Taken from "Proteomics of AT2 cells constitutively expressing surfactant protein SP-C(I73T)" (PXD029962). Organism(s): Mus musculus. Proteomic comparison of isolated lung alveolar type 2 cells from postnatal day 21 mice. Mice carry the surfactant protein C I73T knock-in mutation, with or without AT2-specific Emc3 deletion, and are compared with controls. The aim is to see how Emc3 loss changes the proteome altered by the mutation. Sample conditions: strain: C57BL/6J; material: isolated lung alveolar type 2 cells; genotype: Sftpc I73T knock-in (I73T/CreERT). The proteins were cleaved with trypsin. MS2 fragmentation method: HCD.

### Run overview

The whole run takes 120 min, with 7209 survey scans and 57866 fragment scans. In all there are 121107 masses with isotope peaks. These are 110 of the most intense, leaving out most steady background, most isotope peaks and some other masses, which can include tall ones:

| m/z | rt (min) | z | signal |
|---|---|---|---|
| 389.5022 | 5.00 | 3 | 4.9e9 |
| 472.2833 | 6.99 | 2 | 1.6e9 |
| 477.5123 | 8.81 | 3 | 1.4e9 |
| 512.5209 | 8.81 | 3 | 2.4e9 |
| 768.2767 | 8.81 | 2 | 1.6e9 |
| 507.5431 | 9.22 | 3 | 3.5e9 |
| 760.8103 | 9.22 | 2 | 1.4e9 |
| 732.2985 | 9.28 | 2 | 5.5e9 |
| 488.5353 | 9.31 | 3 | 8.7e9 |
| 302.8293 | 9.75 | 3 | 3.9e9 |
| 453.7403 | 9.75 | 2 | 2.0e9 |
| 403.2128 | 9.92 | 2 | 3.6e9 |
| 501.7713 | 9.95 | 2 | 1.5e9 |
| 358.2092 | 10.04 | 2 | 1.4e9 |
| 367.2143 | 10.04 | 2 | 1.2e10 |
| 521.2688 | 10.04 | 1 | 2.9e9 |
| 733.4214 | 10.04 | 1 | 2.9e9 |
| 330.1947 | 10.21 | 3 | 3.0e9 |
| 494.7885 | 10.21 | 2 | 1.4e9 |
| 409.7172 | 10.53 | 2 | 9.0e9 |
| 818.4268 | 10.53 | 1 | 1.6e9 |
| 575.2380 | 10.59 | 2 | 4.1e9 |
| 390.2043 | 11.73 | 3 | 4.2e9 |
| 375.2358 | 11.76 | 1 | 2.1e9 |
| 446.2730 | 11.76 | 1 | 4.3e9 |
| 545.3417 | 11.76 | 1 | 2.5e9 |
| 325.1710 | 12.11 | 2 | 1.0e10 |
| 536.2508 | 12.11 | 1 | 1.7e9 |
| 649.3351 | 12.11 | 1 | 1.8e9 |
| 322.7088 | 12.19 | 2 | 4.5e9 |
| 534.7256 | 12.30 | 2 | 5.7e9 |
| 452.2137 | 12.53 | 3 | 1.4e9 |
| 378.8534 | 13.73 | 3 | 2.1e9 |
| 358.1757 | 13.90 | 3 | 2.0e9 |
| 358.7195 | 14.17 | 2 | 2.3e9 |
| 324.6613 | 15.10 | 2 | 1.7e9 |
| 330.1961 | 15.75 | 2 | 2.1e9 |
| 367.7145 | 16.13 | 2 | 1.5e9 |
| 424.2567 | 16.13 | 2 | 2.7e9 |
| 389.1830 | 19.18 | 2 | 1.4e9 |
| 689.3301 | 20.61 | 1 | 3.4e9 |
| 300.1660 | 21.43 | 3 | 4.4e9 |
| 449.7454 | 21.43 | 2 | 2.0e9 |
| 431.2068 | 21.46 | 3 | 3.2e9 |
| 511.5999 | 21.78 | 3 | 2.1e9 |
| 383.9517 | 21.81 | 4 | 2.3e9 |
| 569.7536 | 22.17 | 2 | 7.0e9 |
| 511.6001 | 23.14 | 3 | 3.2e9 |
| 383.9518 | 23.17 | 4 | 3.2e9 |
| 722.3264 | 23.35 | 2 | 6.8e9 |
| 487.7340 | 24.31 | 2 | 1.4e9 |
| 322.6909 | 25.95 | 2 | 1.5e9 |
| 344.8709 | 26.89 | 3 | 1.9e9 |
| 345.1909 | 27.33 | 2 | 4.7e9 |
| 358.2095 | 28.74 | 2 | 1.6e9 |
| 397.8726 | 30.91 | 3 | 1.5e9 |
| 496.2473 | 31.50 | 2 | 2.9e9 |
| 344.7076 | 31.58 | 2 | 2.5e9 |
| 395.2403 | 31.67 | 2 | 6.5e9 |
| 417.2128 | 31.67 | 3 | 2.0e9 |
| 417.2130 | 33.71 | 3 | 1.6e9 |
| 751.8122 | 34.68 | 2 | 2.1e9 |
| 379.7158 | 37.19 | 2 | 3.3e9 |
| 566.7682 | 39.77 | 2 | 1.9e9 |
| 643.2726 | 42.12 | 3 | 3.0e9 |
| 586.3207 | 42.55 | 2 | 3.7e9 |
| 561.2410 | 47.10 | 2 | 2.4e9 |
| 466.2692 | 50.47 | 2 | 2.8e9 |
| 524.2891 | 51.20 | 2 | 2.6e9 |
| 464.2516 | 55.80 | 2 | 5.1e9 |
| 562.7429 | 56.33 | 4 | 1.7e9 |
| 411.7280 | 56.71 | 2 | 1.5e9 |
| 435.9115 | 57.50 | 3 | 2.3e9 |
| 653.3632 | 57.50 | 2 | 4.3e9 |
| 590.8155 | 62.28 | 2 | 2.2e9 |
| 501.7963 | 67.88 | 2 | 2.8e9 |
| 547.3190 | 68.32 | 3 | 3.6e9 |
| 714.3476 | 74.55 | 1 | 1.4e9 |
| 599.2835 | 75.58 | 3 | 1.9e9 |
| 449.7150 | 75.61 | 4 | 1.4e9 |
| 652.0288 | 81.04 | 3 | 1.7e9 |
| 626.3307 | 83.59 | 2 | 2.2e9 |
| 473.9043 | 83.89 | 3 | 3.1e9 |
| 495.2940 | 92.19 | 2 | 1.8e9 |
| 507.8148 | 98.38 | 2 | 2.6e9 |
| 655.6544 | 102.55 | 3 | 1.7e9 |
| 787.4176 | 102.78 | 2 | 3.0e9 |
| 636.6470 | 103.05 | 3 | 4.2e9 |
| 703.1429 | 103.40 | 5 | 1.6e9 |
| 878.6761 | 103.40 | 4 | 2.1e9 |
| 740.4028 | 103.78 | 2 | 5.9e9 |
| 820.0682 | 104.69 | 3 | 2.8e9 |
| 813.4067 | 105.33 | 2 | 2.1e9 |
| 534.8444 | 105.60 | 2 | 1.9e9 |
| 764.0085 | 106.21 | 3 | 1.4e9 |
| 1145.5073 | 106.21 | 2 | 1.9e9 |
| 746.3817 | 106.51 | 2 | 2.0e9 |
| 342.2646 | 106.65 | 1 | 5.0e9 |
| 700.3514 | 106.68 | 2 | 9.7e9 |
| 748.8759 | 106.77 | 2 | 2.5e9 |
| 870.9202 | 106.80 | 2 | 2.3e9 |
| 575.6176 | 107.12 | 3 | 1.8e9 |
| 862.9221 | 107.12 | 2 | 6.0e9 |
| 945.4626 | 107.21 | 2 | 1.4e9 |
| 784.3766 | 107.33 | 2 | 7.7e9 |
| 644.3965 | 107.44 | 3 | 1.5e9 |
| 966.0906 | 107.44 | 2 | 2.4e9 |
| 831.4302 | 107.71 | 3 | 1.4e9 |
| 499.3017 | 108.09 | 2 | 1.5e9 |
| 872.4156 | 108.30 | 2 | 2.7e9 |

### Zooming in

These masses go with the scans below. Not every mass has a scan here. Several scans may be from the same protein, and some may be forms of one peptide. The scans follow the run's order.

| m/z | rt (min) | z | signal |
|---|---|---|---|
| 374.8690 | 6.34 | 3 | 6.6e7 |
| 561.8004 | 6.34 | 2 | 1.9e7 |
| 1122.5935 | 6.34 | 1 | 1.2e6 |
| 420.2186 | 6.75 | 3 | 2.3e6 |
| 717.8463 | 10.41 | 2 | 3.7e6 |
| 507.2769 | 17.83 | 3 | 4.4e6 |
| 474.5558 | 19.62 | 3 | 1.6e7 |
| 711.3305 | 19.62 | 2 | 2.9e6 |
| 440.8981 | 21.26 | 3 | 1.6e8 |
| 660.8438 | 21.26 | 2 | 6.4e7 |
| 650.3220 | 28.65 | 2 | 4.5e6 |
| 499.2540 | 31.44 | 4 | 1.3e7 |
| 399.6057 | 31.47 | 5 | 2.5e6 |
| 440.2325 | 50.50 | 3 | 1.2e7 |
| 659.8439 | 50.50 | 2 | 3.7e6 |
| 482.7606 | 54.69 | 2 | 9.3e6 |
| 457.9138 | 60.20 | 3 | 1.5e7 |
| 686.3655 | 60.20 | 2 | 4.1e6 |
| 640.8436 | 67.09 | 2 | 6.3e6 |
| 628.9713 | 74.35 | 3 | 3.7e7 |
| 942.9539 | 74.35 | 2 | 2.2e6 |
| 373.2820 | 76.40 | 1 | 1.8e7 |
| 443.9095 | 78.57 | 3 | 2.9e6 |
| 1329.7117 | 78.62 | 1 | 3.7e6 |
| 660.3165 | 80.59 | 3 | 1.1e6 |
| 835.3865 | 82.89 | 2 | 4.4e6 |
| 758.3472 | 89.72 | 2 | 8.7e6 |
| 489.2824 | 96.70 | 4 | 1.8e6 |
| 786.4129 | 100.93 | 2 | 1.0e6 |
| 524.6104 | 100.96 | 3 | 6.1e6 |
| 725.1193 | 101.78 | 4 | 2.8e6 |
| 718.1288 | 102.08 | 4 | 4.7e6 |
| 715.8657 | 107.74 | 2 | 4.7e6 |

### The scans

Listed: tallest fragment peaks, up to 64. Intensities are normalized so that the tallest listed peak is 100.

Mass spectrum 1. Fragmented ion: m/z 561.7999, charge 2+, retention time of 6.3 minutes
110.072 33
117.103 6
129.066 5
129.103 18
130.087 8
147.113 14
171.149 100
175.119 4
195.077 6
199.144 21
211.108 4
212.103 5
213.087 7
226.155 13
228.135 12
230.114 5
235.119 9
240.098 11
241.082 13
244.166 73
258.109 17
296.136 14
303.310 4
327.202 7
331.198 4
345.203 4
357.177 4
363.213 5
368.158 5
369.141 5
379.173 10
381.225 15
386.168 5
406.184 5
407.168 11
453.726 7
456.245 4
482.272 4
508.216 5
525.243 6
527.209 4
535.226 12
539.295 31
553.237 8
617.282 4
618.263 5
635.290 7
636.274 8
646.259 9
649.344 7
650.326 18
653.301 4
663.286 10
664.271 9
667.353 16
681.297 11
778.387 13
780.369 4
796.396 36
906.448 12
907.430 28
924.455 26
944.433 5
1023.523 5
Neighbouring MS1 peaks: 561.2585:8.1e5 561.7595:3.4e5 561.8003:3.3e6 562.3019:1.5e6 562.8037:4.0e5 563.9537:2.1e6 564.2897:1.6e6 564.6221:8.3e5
Ranked matches: {"VVQEQGTHPK": 0.99}
Peak identities:
110.072 → imm. H
129.103 → y1-H2O
130.087 → y1-NH3
147.113 → y1
171.149 → a2
199.144 → b2
226.155 → y2-H2O
228.135 → int. VQ
230.114 → int. QE-CO
235.119 → int. HP
240.098 → int. QE-H2O
244.166 → y2
258.109 → int. QE
296.136 → int. GTH
327.202 → b3
357.177 → int. VQE
363.213 → y3-H2O
368.158 → int. QEQ-H2O
381.225 → y3
386.168 → int. QEQ
453.726 → y8-H2O^2+
456.245 → b4
482.272 → y4
539.295 → y5
649.344 → y6-H2O
650.326 → y6-NH3
667.353 → y6
778.387 → y7-H2O
796.396 → y7
906.448 → y8-H2O
907.430 → y8-NH3
924.455 → y8
1023.523 → y9

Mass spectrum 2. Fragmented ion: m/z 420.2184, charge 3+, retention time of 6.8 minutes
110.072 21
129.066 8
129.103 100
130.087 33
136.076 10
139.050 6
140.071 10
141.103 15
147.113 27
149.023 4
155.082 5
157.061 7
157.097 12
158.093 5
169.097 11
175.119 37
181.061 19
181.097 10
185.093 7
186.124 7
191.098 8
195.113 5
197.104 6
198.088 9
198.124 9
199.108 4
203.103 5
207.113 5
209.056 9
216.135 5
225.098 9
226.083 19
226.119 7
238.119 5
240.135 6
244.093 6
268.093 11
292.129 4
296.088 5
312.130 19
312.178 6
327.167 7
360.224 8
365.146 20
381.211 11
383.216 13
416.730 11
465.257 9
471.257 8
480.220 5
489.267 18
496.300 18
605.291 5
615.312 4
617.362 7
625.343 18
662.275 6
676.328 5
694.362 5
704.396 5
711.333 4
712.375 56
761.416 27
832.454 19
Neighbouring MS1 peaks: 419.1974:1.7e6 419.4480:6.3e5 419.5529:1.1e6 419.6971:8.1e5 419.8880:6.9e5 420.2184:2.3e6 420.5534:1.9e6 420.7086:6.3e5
Ranked matches: {"QNSPAGSKENVK": 0.99}
Peak identities:
129.103 → y1-H2O
130.087 → y1-NH3
147.113 → y1
225.098 → b2-H2O
226.083 → b2-NH3
226.119 → int. PAG
312.130 → b3-H2O
360.224 → y3
381.211 → y7^2+
416.730 → y8^2+
465.257 → y9^2+
471.257 → y4-H2O
480.220 → b5-H2O
489.267 → y4
617.362 → y5
704.396 → y6
761.416 → y7
832.454 → y8

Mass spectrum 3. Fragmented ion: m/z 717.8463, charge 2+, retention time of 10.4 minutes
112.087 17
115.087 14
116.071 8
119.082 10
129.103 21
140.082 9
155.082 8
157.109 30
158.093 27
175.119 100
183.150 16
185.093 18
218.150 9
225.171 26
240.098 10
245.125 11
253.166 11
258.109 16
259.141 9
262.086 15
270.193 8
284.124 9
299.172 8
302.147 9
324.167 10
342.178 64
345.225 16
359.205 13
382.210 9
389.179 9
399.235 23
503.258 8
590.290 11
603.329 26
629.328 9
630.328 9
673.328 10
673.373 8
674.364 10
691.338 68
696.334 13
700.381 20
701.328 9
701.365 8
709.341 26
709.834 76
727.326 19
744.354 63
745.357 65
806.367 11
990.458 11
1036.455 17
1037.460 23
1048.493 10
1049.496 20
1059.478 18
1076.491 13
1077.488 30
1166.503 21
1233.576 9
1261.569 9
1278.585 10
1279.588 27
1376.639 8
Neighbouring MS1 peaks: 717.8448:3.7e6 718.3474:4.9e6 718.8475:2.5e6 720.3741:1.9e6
Ranked matches: {"RLETEDTSGSPSR": 0.99}
Peak identities:
112.087 → imm. R-NH3
157.109 → y1-H2O
158.093 → y1-NH3
175.119 → y1
185.093 → int. SP
245.125 → y2-NH3
253.166 → b2-NH3
270.193 → b2
342.178 → y3-NH3
359.205 → y3
382.210 → b3-NH3
399.235 → b3
503.258 → y5
590.290 → y6
629.328 → b5
673.328 → y7-H2O
691.338 → y7
727.326 → b6-NH3
744.354 → b6
806.367 → y8
1036.455 → y10
1048.493 → a10
1076.491 → b10
1278.585 → y12

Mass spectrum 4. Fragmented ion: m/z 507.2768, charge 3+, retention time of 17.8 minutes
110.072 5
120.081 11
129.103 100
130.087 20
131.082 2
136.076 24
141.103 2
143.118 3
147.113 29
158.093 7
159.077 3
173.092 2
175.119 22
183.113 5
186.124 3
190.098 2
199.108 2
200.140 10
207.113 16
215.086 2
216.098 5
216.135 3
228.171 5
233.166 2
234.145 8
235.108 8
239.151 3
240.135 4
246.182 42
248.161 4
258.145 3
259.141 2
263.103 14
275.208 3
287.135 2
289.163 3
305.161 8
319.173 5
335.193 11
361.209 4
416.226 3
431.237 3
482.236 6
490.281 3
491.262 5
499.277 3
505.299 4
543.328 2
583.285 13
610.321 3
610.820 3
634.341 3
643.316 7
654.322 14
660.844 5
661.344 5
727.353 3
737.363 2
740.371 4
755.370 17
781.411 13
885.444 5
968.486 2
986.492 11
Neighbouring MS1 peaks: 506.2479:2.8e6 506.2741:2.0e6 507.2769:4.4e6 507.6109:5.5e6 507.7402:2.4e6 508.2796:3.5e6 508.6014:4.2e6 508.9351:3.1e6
Ranked matches: {"AKTGGAVDRLTDTSK": 0.90}
Peak identities:
129.103 → y1-H2O
130.087 → y1-NH3
147.113 → y1
183.113 → b2-NH3
200.140 → b2
216.135 → y2-H2O
234.145 → y2
335.193 → y3
610.321 → y12^2+
610.820 → y12^2+ isotope
660.844 → y13^2+
661.344 → y13^2+ isotope

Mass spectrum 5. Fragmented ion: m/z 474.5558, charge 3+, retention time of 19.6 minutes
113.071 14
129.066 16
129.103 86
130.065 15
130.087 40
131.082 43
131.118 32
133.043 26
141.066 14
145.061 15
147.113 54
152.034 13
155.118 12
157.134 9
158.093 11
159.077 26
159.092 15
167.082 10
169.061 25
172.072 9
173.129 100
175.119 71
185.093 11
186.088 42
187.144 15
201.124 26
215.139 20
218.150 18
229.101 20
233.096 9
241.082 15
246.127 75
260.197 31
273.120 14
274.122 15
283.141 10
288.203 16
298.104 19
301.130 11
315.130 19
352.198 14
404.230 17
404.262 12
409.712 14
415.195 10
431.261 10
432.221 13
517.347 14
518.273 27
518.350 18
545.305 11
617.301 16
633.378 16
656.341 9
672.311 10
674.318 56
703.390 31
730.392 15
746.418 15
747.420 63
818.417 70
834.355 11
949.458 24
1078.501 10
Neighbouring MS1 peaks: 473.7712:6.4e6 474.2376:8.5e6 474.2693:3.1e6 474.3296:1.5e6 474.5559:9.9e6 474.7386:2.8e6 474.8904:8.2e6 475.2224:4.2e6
Ranked matches: {"ASGQEMN[Deamidated]GKNWAK": 0.99}
Peak identities:
129.103 → y1-H2O
130.087 → y1-NH3
131.082 → a2
141.066 → b2-H2O
147.113 → y1
159.077 → b2
159.092 → imm. W
201.124 → y2-NH3
218.150 → y2
273.120 → int. SGQ
315.130 → int. GQE
352.198 → y6^2+
404.230 → y3
409.712 → y7^2+
415.195 → int. N[Deamidated]GKN
518.273 → y4
703.390 → y6
818.417 → y7
949.458 → y8
1078.501 → y9

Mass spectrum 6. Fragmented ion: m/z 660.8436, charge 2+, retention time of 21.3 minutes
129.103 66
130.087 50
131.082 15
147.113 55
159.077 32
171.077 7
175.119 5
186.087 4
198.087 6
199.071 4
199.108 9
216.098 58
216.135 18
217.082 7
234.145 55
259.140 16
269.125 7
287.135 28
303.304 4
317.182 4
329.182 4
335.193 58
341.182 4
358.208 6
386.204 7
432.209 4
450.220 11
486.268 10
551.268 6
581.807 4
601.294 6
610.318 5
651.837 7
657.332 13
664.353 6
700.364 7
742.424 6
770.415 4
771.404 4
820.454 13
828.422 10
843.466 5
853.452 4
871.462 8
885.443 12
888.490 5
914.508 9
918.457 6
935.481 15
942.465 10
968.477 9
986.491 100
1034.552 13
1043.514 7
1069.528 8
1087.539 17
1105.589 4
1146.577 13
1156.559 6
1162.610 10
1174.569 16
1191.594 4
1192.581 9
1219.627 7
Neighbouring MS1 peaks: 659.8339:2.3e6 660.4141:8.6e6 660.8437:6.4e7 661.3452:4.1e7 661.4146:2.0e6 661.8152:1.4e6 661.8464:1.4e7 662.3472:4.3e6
Compared with scan 4, the neutral mass is about 199.14 Da lighter. Recurring here: scan 4's y1, y2, y3 and y12^2+.
Ranked matches: {"TGGAVDRLTDTSK": 0.99}
Peak identities:
129.103 → y1-H2O
130.087 → y1-NH3
131.082 → a2
147.113 → y1
159.077 → b2
186.087 → int. GGA
198.087 → b3-H2O
199.071 → int. TD-H2O
216.098 → b3
216.135 → y2-H2O
217.082 → int. TD
234.145 → y2
259.140 → a4
269.125 → b4-H2O
287.135 → b4
317.182 → y3-H2O
335.193 → y3
358.208 → a5
386.204 → b5
432.209 → y4-H2O
450.220 → y4
486.268 → int. DRLT
551.268 → y5
581.807 → y11^2+
610.318 → y12^2+
651.837 → precursor-H2O^2+
657.332 → b7
664.353 → y6
742.424 → a8
770.415 → b8
820.454 → y7
843.466 → a9
853.452 → b9-H2O
871.462 → b9
918.457 → y8-NH3
935.481 → y8
968.477 → b10-H2O
986.491 → b10
1034.552 → y9
1069.528 → b11-H2O
1087.539 → b11
1105.589 → y10
1146.577 → a12
1156.559 → b12-H2O
1162.610 → y11
1174.569 → b12
1219.627 → y12

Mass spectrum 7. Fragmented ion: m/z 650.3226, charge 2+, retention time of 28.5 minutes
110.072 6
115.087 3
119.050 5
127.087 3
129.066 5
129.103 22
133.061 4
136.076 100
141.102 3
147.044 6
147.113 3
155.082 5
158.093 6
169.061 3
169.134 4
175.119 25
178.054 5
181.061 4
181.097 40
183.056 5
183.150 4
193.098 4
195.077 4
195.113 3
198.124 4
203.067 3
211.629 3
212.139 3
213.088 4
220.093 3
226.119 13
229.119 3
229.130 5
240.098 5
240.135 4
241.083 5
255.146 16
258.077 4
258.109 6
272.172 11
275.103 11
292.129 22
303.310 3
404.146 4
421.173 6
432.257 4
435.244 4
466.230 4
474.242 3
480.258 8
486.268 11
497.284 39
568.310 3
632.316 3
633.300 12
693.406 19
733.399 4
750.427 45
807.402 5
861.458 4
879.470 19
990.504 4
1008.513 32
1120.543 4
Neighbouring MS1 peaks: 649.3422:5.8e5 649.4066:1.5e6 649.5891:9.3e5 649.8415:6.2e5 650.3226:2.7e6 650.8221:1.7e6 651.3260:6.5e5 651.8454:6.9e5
Ranked matches: {"YQEEGPVPQPR": 0.99}
Peak identities:
127.087 → int. GP-CO
136.076 → imm. Y
155.082 → int. GP
158.093 → y1-NH3
175.119 → y1
198.124 → int. PQ-CO
226.119 → int. PQ
240.098 → int. QE-H2O
255.146 → y2-NH3
258.109 → int. QE
272.172 → y2
275.103 → b2-NH3
292.129 → b2
404.146 → b3-NH3
421.173 → b3
480.258 → y4-NH3
497.284 → y4
693.406 → y6
733.399 → y7-NH3
750.427 → y7
861.458 → y8-H2O
879.470 → y8
990.504 → y9-H2O
1008.513 → y9

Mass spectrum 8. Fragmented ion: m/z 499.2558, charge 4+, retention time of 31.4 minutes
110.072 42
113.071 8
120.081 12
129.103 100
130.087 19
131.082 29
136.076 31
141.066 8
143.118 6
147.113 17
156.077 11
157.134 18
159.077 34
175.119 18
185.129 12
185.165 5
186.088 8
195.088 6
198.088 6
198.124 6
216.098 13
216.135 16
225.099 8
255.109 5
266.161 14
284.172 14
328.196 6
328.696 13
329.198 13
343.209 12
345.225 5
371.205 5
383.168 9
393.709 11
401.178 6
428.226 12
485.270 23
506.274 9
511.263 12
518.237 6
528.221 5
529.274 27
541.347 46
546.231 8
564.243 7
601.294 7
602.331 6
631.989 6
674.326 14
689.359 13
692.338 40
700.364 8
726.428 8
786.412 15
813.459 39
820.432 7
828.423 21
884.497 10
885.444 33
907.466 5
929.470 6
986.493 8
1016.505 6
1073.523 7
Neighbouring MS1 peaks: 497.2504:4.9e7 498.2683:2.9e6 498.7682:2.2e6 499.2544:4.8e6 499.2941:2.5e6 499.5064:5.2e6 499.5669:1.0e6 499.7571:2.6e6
Compared with scan 6, this peptide measures about 673.32 Da heavier. Recurring here: that scan's b2, b3, b10 and y1. Moved by the same mass: that scan's y2 to 907.466 (y8 here).
Ranked matches: {"TGGAVDRLTDTSKYTGSHK": 0.99}
Peak identities:
110.072 → imm. H
129.103 → y1-H2O
130.087 → y1-NH3
131.082 → a2
136.076 → imm. Y
141.066 → b2-H2O
147.113 → y1
159.077 → b2
186.088 → int. GGA
198.088 → b3-H2O
216.098 → b3
266.161 → y2-H2O
284.172 → y2
371.205 → y3
383.168 → int. TGSH
428.226 → y4
511.263 → y5-H2O
529.274 → y5
674.326 → y6-H2O
692.338 → y6
820.432 → y7
907.466 → y8
986.493 → b10

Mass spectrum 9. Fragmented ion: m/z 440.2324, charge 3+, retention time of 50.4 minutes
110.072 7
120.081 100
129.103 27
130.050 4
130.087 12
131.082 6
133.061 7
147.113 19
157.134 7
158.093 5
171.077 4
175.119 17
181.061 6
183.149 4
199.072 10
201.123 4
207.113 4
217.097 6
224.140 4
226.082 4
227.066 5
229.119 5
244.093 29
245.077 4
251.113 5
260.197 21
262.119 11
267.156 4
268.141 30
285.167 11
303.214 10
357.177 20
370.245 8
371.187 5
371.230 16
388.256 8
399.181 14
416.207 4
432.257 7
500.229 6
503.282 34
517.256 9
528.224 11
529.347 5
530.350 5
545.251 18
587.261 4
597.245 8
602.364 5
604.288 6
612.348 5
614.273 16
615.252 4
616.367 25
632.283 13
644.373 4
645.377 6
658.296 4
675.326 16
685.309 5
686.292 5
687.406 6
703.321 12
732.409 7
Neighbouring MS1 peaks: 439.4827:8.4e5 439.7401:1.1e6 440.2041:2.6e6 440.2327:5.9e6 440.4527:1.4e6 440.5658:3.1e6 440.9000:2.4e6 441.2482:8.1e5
Ranked matches: {"QRMESALDQLK": 0.99}
Peak identities:
129.103 → y1-H2O
130.087 → y1-NH3
147.113 → y1
201.123 → int. LD-CO
229.119 → int. LD
244.093 → int. DQ
260.197 → y2
267.156 → b2-H2O
268.141 → b2-NH3
285.167 → b2
357.177 → int. LDQ
370.245 → y3-H2O
371.230 → y3-NH3
388.256 → y3
399.181 → b3-NH3
416.207 → b3
503.282 → y4
517.256 → a4
528.224 → b4-NH3
545.251 → b4
604.288 → a5
614.273 → b5-H2O
615.252 → b5-NH3
616.367 → y5
632.283 → b5
675.326 → a6
685.309 → b6-H2O
686.292 → b6-NH3
687.406 → y6
703.321 → b6

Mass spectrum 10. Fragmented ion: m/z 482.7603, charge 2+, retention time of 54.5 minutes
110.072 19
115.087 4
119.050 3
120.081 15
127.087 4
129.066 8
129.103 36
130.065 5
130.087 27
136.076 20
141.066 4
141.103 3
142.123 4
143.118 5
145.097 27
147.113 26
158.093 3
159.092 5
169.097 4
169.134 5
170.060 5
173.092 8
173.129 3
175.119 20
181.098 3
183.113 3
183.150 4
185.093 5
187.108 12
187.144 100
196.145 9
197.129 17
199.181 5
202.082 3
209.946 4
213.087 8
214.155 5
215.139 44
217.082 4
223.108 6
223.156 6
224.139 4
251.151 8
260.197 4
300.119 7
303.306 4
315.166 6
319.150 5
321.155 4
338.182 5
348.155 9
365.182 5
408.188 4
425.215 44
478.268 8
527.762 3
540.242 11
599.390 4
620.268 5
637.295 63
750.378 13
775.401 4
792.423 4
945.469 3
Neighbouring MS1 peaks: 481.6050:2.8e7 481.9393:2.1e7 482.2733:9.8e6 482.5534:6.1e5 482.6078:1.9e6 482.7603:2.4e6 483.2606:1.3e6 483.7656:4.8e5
Ranked matches: {"TLIPDSYR": 0.99}
Peak identities:
136.076 → imm. Y
158.093 → y1-NH3
175.119 → y1
185.093 → int. PD-CO
187.144 → a2
197.129 → b2-H2O
213.087 → int. PD
215.139 → b2
300.119 → int. PDS
319.150 → y5^2+
321.155 → y2-NH3
338.182 → y2
408.188 → y3-NH3
425.215 → y3
540.242 → y4
620.268 → y5-NH3
637.295 → y5
750.378 → y6

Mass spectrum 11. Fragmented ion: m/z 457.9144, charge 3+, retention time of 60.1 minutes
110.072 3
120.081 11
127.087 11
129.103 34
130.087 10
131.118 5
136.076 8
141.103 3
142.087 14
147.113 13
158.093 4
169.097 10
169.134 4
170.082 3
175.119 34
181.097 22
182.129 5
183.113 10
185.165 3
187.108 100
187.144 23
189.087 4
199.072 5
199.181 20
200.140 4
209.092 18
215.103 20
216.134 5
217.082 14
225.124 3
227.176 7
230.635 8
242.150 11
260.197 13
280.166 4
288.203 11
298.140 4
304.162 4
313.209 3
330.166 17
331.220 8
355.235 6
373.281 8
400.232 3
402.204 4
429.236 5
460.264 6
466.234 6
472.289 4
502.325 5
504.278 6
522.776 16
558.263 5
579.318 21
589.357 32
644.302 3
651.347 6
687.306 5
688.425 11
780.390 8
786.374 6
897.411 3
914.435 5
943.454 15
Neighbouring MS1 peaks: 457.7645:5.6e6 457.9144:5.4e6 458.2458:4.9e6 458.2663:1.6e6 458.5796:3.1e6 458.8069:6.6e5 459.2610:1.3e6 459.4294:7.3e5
Ranked matches: {"DVLLQVEDERR": 0.99}
Peak identities:
158.093 → y1-NH3
175.119 → y1
187.108 → a2
215.103 → b2
230.635 → y3^2+
313.209 → y2-H2O
331.220 → y2
355.235 → int. LLQ
402.204 → y6^2+
460.264 → y3
466.234 → y7^2+
522.776 → y8^2+
558.263 → y4-NH3
579.318 → y9^2+
687.306 → y5-NH3
786.374 → y6-NH3
914.435 → y7-NH3
Further peaks fit a co-eluting peptide: TLSKYEFSEIR/3 at m/z 458.24, with y2 288.203, y4 504.278, y5 651.347, y6 780.390, y7 943.454

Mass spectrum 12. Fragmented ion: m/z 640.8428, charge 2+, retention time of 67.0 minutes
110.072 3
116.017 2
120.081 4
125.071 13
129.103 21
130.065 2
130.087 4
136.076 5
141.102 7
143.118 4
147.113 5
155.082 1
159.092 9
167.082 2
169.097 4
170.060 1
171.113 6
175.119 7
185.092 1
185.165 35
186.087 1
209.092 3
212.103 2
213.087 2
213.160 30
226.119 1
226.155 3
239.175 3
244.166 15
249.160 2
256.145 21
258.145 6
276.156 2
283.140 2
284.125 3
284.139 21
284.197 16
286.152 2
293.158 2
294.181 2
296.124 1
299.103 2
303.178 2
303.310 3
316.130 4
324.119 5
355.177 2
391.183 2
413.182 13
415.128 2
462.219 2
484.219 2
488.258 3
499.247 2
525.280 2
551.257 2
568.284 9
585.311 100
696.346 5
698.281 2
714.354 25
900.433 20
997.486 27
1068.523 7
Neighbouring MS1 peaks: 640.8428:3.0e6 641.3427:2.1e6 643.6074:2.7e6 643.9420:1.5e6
Ranked matches: {"VLAPWEPGQQR": 0.99}
Peak identities:
141.102 → int. AP-CO
155.082 → int. PG
159.092 → imm. W
169.097 → int. AP
175.119 → y1
185.165 → a2
186.087 → int. GQ
213.160 → b2
256.145 → int. PW-CO
283.140 → int. PGQ
284.125 → int. EPG
284.139 → int. PW
284.197 → b3
286.152 → y2-NH3
293.158 → y5^2+
303.178 → y2
316.130 → int. WE
355.177 → int. APW
413.182 → int. PWE
484.219 → int. APWE
488.258 → y4
499.247 → y8^2+
568.284 → y5-NH3
585.311 → y5
696.346 → y6-H2O
714.354 → y6
900.433 → y7
997.486 → y8
1068.523 → y9

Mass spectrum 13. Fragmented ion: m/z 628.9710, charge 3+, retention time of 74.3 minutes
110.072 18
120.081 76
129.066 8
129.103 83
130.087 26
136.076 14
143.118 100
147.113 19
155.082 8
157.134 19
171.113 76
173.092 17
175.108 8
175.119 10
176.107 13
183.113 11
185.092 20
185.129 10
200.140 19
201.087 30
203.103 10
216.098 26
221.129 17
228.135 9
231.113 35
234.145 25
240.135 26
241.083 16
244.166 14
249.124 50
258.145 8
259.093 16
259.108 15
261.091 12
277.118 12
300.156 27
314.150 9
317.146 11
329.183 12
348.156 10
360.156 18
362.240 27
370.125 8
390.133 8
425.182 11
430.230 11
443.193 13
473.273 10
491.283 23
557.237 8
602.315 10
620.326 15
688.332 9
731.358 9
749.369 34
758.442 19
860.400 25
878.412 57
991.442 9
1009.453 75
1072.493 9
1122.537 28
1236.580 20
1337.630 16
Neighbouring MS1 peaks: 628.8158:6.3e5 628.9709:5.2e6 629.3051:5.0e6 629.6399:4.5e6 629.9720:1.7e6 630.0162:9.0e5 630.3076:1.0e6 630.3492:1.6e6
Ranked matches: {"VAEFTTNLMEEEEKSK": 0.99}
Peak identities:
120.081 → imm. F
129.103 → y1-H2O
130.087 → y1-NH3
143.118 → a2
147.113 → y1
171.113 → b2
173.092 → int. AE-CO
175.108 → int. TT-CO
185.092 → int. TT-H2O
200.140 → int. NL-CO
201.087 → int. AE
203.103 → int. TT
216.098 → int. TN
221.129 → int. FT-CO
228.135 → int. NL
231.113 → int. FT-H2O
234.145 → y2
240.135 → int. EK-H2O
241.083 → int. EE-H2O
249.124 → int. FT
258.145 → int. EK
259.093 → int. EE
259.108 → int. EF-H2O
261.091 → int. ME
277.118 → int. EF
300.156 → b3
317.146 → int. TTN
329.183 → int. TNL
348.156 → int. AEF
362.240 → y3
390.133 → int. MEE
430.230 → int. TTNL
473.273 → y4-H2O
491.283 → y4
602.315 → y5-H2O
620.326 → y5
731.358 → y6-H2O
749.369 → y6
860.400 → y7-H2O
878.412 → y7
991.442 → y8-H2O
1009.453 → y8
1122.537 → y9
1236.580 → y10
1337.630 → y11

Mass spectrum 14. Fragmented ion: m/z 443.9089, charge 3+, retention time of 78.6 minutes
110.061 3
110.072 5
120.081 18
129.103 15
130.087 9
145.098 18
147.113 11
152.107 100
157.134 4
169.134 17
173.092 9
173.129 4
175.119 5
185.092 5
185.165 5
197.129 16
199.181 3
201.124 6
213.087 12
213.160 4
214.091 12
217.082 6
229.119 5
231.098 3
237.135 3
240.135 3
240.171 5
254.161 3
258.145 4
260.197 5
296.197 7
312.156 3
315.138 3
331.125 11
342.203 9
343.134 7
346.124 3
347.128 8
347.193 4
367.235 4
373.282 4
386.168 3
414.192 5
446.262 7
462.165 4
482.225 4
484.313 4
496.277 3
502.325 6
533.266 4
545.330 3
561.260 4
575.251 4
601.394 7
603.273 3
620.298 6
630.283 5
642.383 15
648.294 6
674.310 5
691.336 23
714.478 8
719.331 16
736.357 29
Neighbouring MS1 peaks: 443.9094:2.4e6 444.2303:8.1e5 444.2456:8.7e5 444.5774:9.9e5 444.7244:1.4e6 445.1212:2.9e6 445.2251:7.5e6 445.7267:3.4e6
Ranked matches: {"ISENMIPVVAEK": 0.90}
Peak identities:
129.103 → y1-H2O
130.087 → y1-NH3
147.113 → y1
173.129 → a2
201.124 → b2
258.145 → y2-H2O
312.156 → b3-H2O
347.193 → y3
446.262 → y4
545.330 → y5
575.251 → b5
642.383 → y6

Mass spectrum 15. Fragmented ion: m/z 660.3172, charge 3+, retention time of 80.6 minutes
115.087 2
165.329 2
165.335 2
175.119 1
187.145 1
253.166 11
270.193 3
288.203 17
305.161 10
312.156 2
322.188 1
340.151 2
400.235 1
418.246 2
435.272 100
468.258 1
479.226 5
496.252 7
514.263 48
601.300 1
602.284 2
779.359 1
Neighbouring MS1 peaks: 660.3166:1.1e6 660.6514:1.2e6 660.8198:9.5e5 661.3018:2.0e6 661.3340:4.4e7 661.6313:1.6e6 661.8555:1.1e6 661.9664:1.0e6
Ranked matches: {"DEC[Carbamidomethyl]LLPC[Carbamidomethyl]KDAPELGYAK": 0.45, "anything else": 0.55}
Peak identities: none made

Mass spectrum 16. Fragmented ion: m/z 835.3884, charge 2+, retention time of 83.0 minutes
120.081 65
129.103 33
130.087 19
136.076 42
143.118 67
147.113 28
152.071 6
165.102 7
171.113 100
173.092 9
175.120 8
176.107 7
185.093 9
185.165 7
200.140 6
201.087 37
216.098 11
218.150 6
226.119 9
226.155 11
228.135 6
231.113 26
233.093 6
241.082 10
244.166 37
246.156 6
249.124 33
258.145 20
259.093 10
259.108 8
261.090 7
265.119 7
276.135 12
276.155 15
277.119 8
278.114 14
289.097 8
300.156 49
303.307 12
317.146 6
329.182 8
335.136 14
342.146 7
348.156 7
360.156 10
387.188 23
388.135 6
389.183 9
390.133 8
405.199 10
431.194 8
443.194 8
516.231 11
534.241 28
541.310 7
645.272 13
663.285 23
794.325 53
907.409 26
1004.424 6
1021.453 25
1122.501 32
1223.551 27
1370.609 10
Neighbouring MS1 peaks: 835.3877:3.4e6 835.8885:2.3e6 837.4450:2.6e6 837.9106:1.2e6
Relative to scan 13, this peptide measures about 215.13 Da lighter. Shared peaks include that scan's b2, b3 and y1. Shifted by that mass: scan 13's y4 to 276.155 (y2 here), y5 to 405.199 (y3 here), y6 to 534.241 (y4 here), y7 to 663.285 (y5 here), y8 to 794.325 (y6 here).
Ranked matches: {"VAEFTTNLMEEEEK": 0.99}
Peak identities:
120.081 → imm. F
129.103 → y1-H2O
130.087 → y1-NH3
143.118 → a2
147.113 → y1
171.113 → b2
173.092 → int. AE-CO
200.140 → int. NL-CO
201.087 → int. AE
216.098 → int. TN
228.135 → int. NL
231.113 → int. FT-H2O
241.082 → int. EE-H2O
249.124 → int. FT
258.145 → y2-H2O
259.093 → int. EE
259.108 → int. EF-H2O
261.090 → int. ME
276.155 → y2
277.119 → int. EF
300.156 → b3
317.146 → int. TTN
329.182 → int. TNL
348.156 → int. AEF
387.188 → y3-H2O
388.135 → int. EEE
390.133 → int. MEE
405.199 → y3
516.231 → y4-H2O
534.241 → y4
645.272 → y5-H2O
663.285 → y5
794.325 → y6
907.409 → y7
1004.424 → y8-NH3
1021.453 → y8
1122.501 → y9
1223.551 → y10
1370.609 → y11

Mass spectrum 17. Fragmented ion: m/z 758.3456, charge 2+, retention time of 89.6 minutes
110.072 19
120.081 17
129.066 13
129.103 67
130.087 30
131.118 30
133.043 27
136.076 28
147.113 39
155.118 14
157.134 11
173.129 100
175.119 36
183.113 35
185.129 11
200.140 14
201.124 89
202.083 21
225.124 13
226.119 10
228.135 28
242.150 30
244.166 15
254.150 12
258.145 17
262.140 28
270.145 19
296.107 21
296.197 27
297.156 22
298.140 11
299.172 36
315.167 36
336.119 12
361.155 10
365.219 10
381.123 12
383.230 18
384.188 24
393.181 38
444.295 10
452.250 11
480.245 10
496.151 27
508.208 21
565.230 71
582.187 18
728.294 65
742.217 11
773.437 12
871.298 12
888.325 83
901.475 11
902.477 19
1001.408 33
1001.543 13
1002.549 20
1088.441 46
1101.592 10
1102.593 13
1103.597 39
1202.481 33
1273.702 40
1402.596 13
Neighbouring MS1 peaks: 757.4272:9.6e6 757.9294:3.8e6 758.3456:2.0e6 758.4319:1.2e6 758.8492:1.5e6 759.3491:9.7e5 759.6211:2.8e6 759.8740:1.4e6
Ranked matches: {"ISLNSLC[Carbamidomethyl]YGDMDK": 0.99}
Peak identities:
129.103 → y1-H2O
130.087 → y1-NH3
133.043 → imm. C(cam)
136.076 → imm. Y
147.113 → y1
173.129 → a2
183.113 → b2-H2O
200.140 → int. LN-CO
201.124 → b2
202.083 → int. NS
228.135 → int. LN
262.140 → y2
296.197 → b3-H2O
297.156 → int. SLN-H2O
315.167 → int. SLN
336.119 → int. YGD
361.155 → int. SLC[Carbamidomethyl]
381.123 → int. C[Carbamidomethyl]YG
393.181 → y3
496.151 → int. C[Carbamidomethyl]YGD
508.208 → y4
565.230 → y5
728.294 → y6
871.298 → y7-NH3
888.325 → y7
1001.408 → y8
1088.441 → y9
1202.481 → y10
1402.596 → y12
Further peaks fit a co-eluting peptide: IQGLTVEQAEAVVR/2 at m/z 756.93, with y1 175.119, b2 242.150, b3 299.172, y4 444.295, y8 901.475, y10 1101.592

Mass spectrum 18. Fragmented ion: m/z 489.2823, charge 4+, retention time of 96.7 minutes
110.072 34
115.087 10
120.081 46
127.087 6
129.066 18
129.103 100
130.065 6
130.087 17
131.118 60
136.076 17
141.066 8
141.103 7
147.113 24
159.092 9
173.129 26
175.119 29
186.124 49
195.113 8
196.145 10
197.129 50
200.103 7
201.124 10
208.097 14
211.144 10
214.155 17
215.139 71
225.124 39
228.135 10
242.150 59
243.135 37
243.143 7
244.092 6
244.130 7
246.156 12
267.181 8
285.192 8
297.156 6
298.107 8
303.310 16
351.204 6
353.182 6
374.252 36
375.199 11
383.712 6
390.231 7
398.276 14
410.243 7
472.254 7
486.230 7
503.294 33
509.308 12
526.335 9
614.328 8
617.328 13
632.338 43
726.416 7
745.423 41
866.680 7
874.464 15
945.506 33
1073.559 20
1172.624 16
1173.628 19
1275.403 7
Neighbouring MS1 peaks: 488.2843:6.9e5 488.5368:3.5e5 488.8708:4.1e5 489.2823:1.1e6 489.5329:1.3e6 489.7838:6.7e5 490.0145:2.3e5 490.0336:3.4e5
Ranked matches: {"LQIEIGKVQAELEEARK": 0.99}
Peak identities:
129.103 → y1-H2O
130.087 → y1-NH3
147.113 → y1
214.155 → a2
225.124 → b2-NH3
242.150 → b2
243.143 → y4-H2O^2+
285.192 → int. GKV
374.252 → y3
398.276 → int. IGKV
486.230 → int. EEAR
503.294 → y4
614.328 → y5-H2O
632.338 → y5
726.416 → b13^2+
745.423 → y6
874.464 → y7
945.506 → y8
1073.559 → y9
1172.624 → y10
1173.628 → y10 isotope

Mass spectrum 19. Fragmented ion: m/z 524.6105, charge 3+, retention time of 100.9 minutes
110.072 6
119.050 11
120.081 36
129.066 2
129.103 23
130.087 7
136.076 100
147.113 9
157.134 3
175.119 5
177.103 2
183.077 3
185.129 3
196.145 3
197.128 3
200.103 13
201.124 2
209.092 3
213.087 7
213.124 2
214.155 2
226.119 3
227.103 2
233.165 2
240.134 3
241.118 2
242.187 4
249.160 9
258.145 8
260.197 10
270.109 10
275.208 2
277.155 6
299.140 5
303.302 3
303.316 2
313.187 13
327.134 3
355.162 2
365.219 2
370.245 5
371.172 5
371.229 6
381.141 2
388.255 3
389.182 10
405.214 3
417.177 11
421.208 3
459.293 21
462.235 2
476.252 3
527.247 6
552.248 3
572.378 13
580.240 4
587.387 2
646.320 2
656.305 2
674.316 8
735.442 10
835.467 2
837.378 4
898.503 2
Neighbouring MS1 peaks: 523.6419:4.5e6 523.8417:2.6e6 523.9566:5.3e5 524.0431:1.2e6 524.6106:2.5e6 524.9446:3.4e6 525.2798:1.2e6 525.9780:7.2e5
Ranked matches: {"KEPDGFYYLAQIK": 0.99}
Peak identities:
120.081 → imm. F
129.103 → y1-H2O
130.087 → y1-NH3
136.076 → imm. Y
147.113 → y1
157.134 → int. LA-CO
185.129 → int. LA
200.103 → int. AQ
213.087 → int. PD
227.103 → b4-NH3^2+
240.134 → b2-H2O
241.118 → b2-NH3
242.187 → y2-H2O
249.160 → int. YL-CO
258.145 → b2
260.197 → y2
270.109 → int. PDG
277.155 → int. YL
299.140 → int. YY-CO
313.187 → int. LAQ
327.134 → int. YY
370.245 → y3-H2O
371.229 → y3-NH3
388.255 → y3
417.177 → int. PDGF
459.293 → y4
476.252 → int. YLAQ
527.247 → b5
572.378 → y5
580.240 → int. PDGFY
646.320 → a6
656.305 → b6-H2O
674.316 → b6
735.442 → y6
837.378 → b7
898.503 → y7

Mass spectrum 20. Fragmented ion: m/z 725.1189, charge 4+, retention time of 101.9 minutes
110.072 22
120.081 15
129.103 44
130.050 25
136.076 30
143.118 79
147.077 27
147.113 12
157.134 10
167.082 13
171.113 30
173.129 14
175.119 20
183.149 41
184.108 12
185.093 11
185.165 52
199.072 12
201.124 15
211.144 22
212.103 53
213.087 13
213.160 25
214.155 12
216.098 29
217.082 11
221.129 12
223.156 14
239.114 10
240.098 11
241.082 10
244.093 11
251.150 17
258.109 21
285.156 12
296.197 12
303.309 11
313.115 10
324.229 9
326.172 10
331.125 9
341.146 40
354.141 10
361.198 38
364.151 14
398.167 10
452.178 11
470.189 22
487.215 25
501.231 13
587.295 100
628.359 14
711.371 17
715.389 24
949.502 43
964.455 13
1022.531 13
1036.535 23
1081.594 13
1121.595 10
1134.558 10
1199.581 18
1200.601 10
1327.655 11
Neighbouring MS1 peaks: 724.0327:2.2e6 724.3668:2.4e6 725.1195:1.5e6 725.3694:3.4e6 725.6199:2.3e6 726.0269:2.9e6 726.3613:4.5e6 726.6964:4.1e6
Ranked matches: {"AVNTDPILSETTSLQQYSPHKPEWR": 0.99}
Peak identities:
110.072 → imm. H
136.076 → imm. Y
143.118 → a2
171.113 → b2
175.119 → y1
285.156 → b3
313.115 → int. NTD-H2O
324.229 → int. PIL
326.172 → int. DPI
331.125 → int. NTD
361.198 → y2
501.231 → b5
587.295 → y4
711.371 → b7
715.389 → y5
949.502 → y7
1036.535 → y8
1327.655 → y10

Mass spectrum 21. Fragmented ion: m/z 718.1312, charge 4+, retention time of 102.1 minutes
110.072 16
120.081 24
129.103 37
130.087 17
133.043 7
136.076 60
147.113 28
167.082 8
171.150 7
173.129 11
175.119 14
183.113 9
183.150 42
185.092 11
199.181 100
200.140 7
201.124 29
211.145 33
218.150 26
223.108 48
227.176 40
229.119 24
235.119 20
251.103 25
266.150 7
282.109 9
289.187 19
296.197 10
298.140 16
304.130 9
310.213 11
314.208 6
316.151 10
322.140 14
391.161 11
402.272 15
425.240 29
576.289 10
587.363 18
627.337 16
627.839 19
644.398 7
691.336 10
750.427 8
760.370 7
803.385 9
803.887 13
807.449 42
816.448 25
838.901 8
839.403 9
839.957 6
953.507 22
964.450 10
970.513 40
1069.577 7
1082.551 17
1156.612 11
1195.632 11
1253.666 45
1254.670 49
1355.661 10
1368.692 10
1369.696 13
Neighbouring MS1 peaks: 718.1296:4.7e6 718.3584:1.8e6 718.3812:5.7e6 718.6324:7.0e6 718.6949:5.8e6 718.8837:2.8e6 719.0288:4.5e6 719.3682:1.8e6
Ranked matches: {"IDSIPHLNNSTPLVDPSVYGYGVQKR": 0.90}
Peak identities:
110.072 → imm. H
136.076 → imm. Y
175.119 → y1
201.124 → a2
229.119 → b2
298.140 → b3-H2O
310.213 → int. PLV
316.151 → b3
425.240 → int. PLVD
576.289 → int. PHLNN
587.363 → y5
627.337 → y11^2+
627.839 → y11^2+ isotope
750.427 → y6
807.449 → y7
970.513 → y8
1069.577 → y9
1156.612 → y10
1253.666 → y11
1254.670 → y11 isotope
1368.692 → y12
1369.696 → y25-H2O^2+
Further peaks fit a co-eluting peptide: LLSYASYC[Carbamidomethyl]IEHGDLELAAK/3 at m/z 718.36, with y1 147.113, y2 218.150, b2 227.176, y3 289.187, b3 314.208, y4 402.272, y6 644.398, y8 816.448, y9 953.507, y10 1082.551, y11 1195.632, y12 1355.661

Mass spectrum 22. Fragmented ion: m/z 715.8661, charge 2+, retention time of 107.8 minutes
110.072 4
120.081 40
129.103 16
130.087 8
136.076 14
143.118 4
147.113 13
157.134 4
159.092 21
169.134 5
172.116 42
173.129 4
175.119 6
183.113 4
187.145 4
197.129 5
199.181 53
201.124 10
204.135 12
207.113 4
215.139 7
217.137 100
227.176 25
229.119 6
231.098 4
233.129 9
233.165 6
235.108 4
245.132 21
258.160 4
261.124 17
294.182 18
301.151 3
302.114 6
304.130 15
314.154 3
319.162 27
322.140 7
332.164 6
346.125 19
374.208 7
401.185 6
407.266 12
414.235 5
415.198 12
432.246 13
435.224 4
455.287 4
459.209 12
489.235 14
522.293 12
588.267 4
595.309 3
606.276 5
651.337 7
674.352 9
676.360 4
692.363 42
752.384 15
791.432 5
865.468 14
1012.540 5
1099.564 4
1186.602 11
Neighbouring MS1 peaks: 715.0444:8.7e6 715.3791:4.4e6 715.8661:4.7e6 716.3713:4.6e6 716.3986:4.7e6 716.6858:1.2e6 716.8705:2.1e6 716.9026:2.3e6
Ranked matches: {"MLSSFLTEDLFK": 0.99}
Peak identities:
120.081 → imm. F
129.103 → y1-H2O
130.087 → y1-NH3
147.113 → y1
217.137 → a2
245.132 → b2
294.182 → y2
304.130 → int. SSF-H2O
314.154 → b3-H2O
322.140 → int. SSF
332.164 → b3
346.125 → int. TED
401.185 → b4-H2O
407.266 → y3
435.224 → int. LSSF
459.209 → int. LTED
522.293 → y4
651.337 → y5
752.384 → y6
865.468 → y7
1012.540 → y8
1099.564 → y9
1186.602 → y10

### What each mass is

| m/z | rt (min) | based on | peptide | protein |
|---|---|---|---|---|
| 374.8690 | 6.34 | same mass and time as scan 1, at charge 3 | VVQEQGTHPK | Myh9 |
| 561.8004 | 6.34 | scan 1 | VVQEQGTHPK | Myh9 |
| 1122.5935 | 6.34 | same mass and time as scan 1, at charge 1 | VVQEQGTHPK | Myh9 |
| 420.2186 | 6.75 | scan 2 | QNSPAGSKENVK | Atxn2 |
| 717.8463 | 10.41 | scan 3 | RLETEDTSGSPSR | Lmnb2 |
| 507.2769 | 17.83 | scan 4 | AKTGGAVDRLTDTSK | Tppp3 |
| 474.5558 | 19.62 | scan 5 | ASGQEMN[Deamidated]GKNWAK | Tppp3 |
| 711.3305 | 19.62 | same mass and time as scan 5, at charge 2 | ASGQEMN[Deamidated]GKNWAK | Tppp3 |
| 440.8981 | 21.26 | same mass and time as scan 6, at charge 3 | TGGAVDRLTDTSK | Tppp3 |
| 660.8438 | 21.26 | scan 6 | TGGAVDRLTDTSK | Tppp3 |
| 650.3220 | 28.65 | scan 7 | YQEEGPVPQPR | Tjp2 |
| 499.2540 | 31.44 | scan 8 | TGGAVDRLTDTSKYTGSHK | Tppp3 |
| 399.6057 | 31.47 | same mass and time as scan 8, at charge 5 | TGGAVDRLTDTSKYTGSHK | Tppp3 |
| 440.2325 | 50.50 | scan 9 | QRMESALDQLK | Taldo1 |
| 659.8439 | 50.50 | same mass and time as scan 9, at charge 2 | QRMESALDQLK | Taldo1 |
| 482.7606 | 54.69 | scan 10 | TLIPDSYR | Anpep |
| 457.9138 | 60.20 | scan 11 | DVLLQVEDERR | Myh9 |
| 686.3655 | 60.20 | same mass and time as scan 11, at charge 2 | DVLLQVEDERR | Myh9 |
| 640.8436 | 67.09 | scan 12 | VLAPWEPGQQR | D7h11orf16 |
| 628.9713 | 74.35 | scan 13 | VAEFTTNLMEEEEKSK | Myh9 |
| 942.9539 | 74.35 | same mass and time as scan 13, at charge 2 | VAEFTTNLMEEEEKSK | Myh9 |
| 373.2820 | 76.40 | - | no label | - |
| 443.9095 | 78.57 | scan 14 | ISENMIPVVAEK | Ces1d |
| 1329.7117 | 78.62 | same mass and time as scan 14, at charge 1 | ISENMIPVVAEK | Ces1d |
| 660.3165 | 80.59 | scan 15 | DEC[Carbamidomethyl]LLPC[Carbamidomethyl]KDAPELGYAK (only a guess) | Nploc4, if the peptide is right |
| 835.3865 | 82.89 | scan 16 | VAEFTTNLMEEEEK | Myh9 |
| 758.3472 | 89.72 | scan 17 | ISLNSLC[Carbamidomethyl]YGDMDK | Cpne3 |
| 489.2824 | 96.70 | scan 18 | LQIEIGKVQAELEEARK | Lmnb2 |
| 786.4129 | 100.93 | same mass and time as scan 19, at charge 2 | KEPDGFYYLAQIK | D7h11orf16 |
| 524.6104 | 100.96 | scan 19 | KEPDGFYYLAQIK | D7h11orf16 |
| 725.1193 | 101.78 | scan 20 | AVNTDPILSETTSLQQYSPHKPEWR | D7h11orf16 |
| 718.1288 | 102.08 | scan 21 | IDSIPHLNNSTPLVDPSVYGYGVQKR | Fubp3 |
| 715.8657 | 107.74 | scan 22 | MLSSFLTEDLFK | Anpep |

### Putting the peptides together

- Scans 1, 11, 13 and 16: 4 peptides of Myosin-9 (Myh9, Q8VDD5). These scans cover residues 546-555, 1001-1016 and 1846-1856 of its 1960 residues.
- Scans 3 and 18: 2 peptides of Lamin-B2 (Lmnb2, P21619). These scans cover residues 95-111 and 418-430 of its 596 residues.
- Scans 4, 5, 6 and 8: 4 peptides of Tubulin polymerization-promoting protein family member 3 (Tppp3, Q9CRB6). These scans cover residues 25-37 and 116-136 of its 176 residues.
- Scans 10 and 22: 2 peptides of Aminopeptidase N (Anpep, P97449). These scans cover residues 79-86 and 485-496 of its 966 residues.
- Scans 12, 19 and 20: 3 peptides of Uncharacterized protein C11orf16 homolog (D7h11orf16, Q9JJR6). These scans cover residues 92-104, 159-169 and 362-386 of its 402 residues.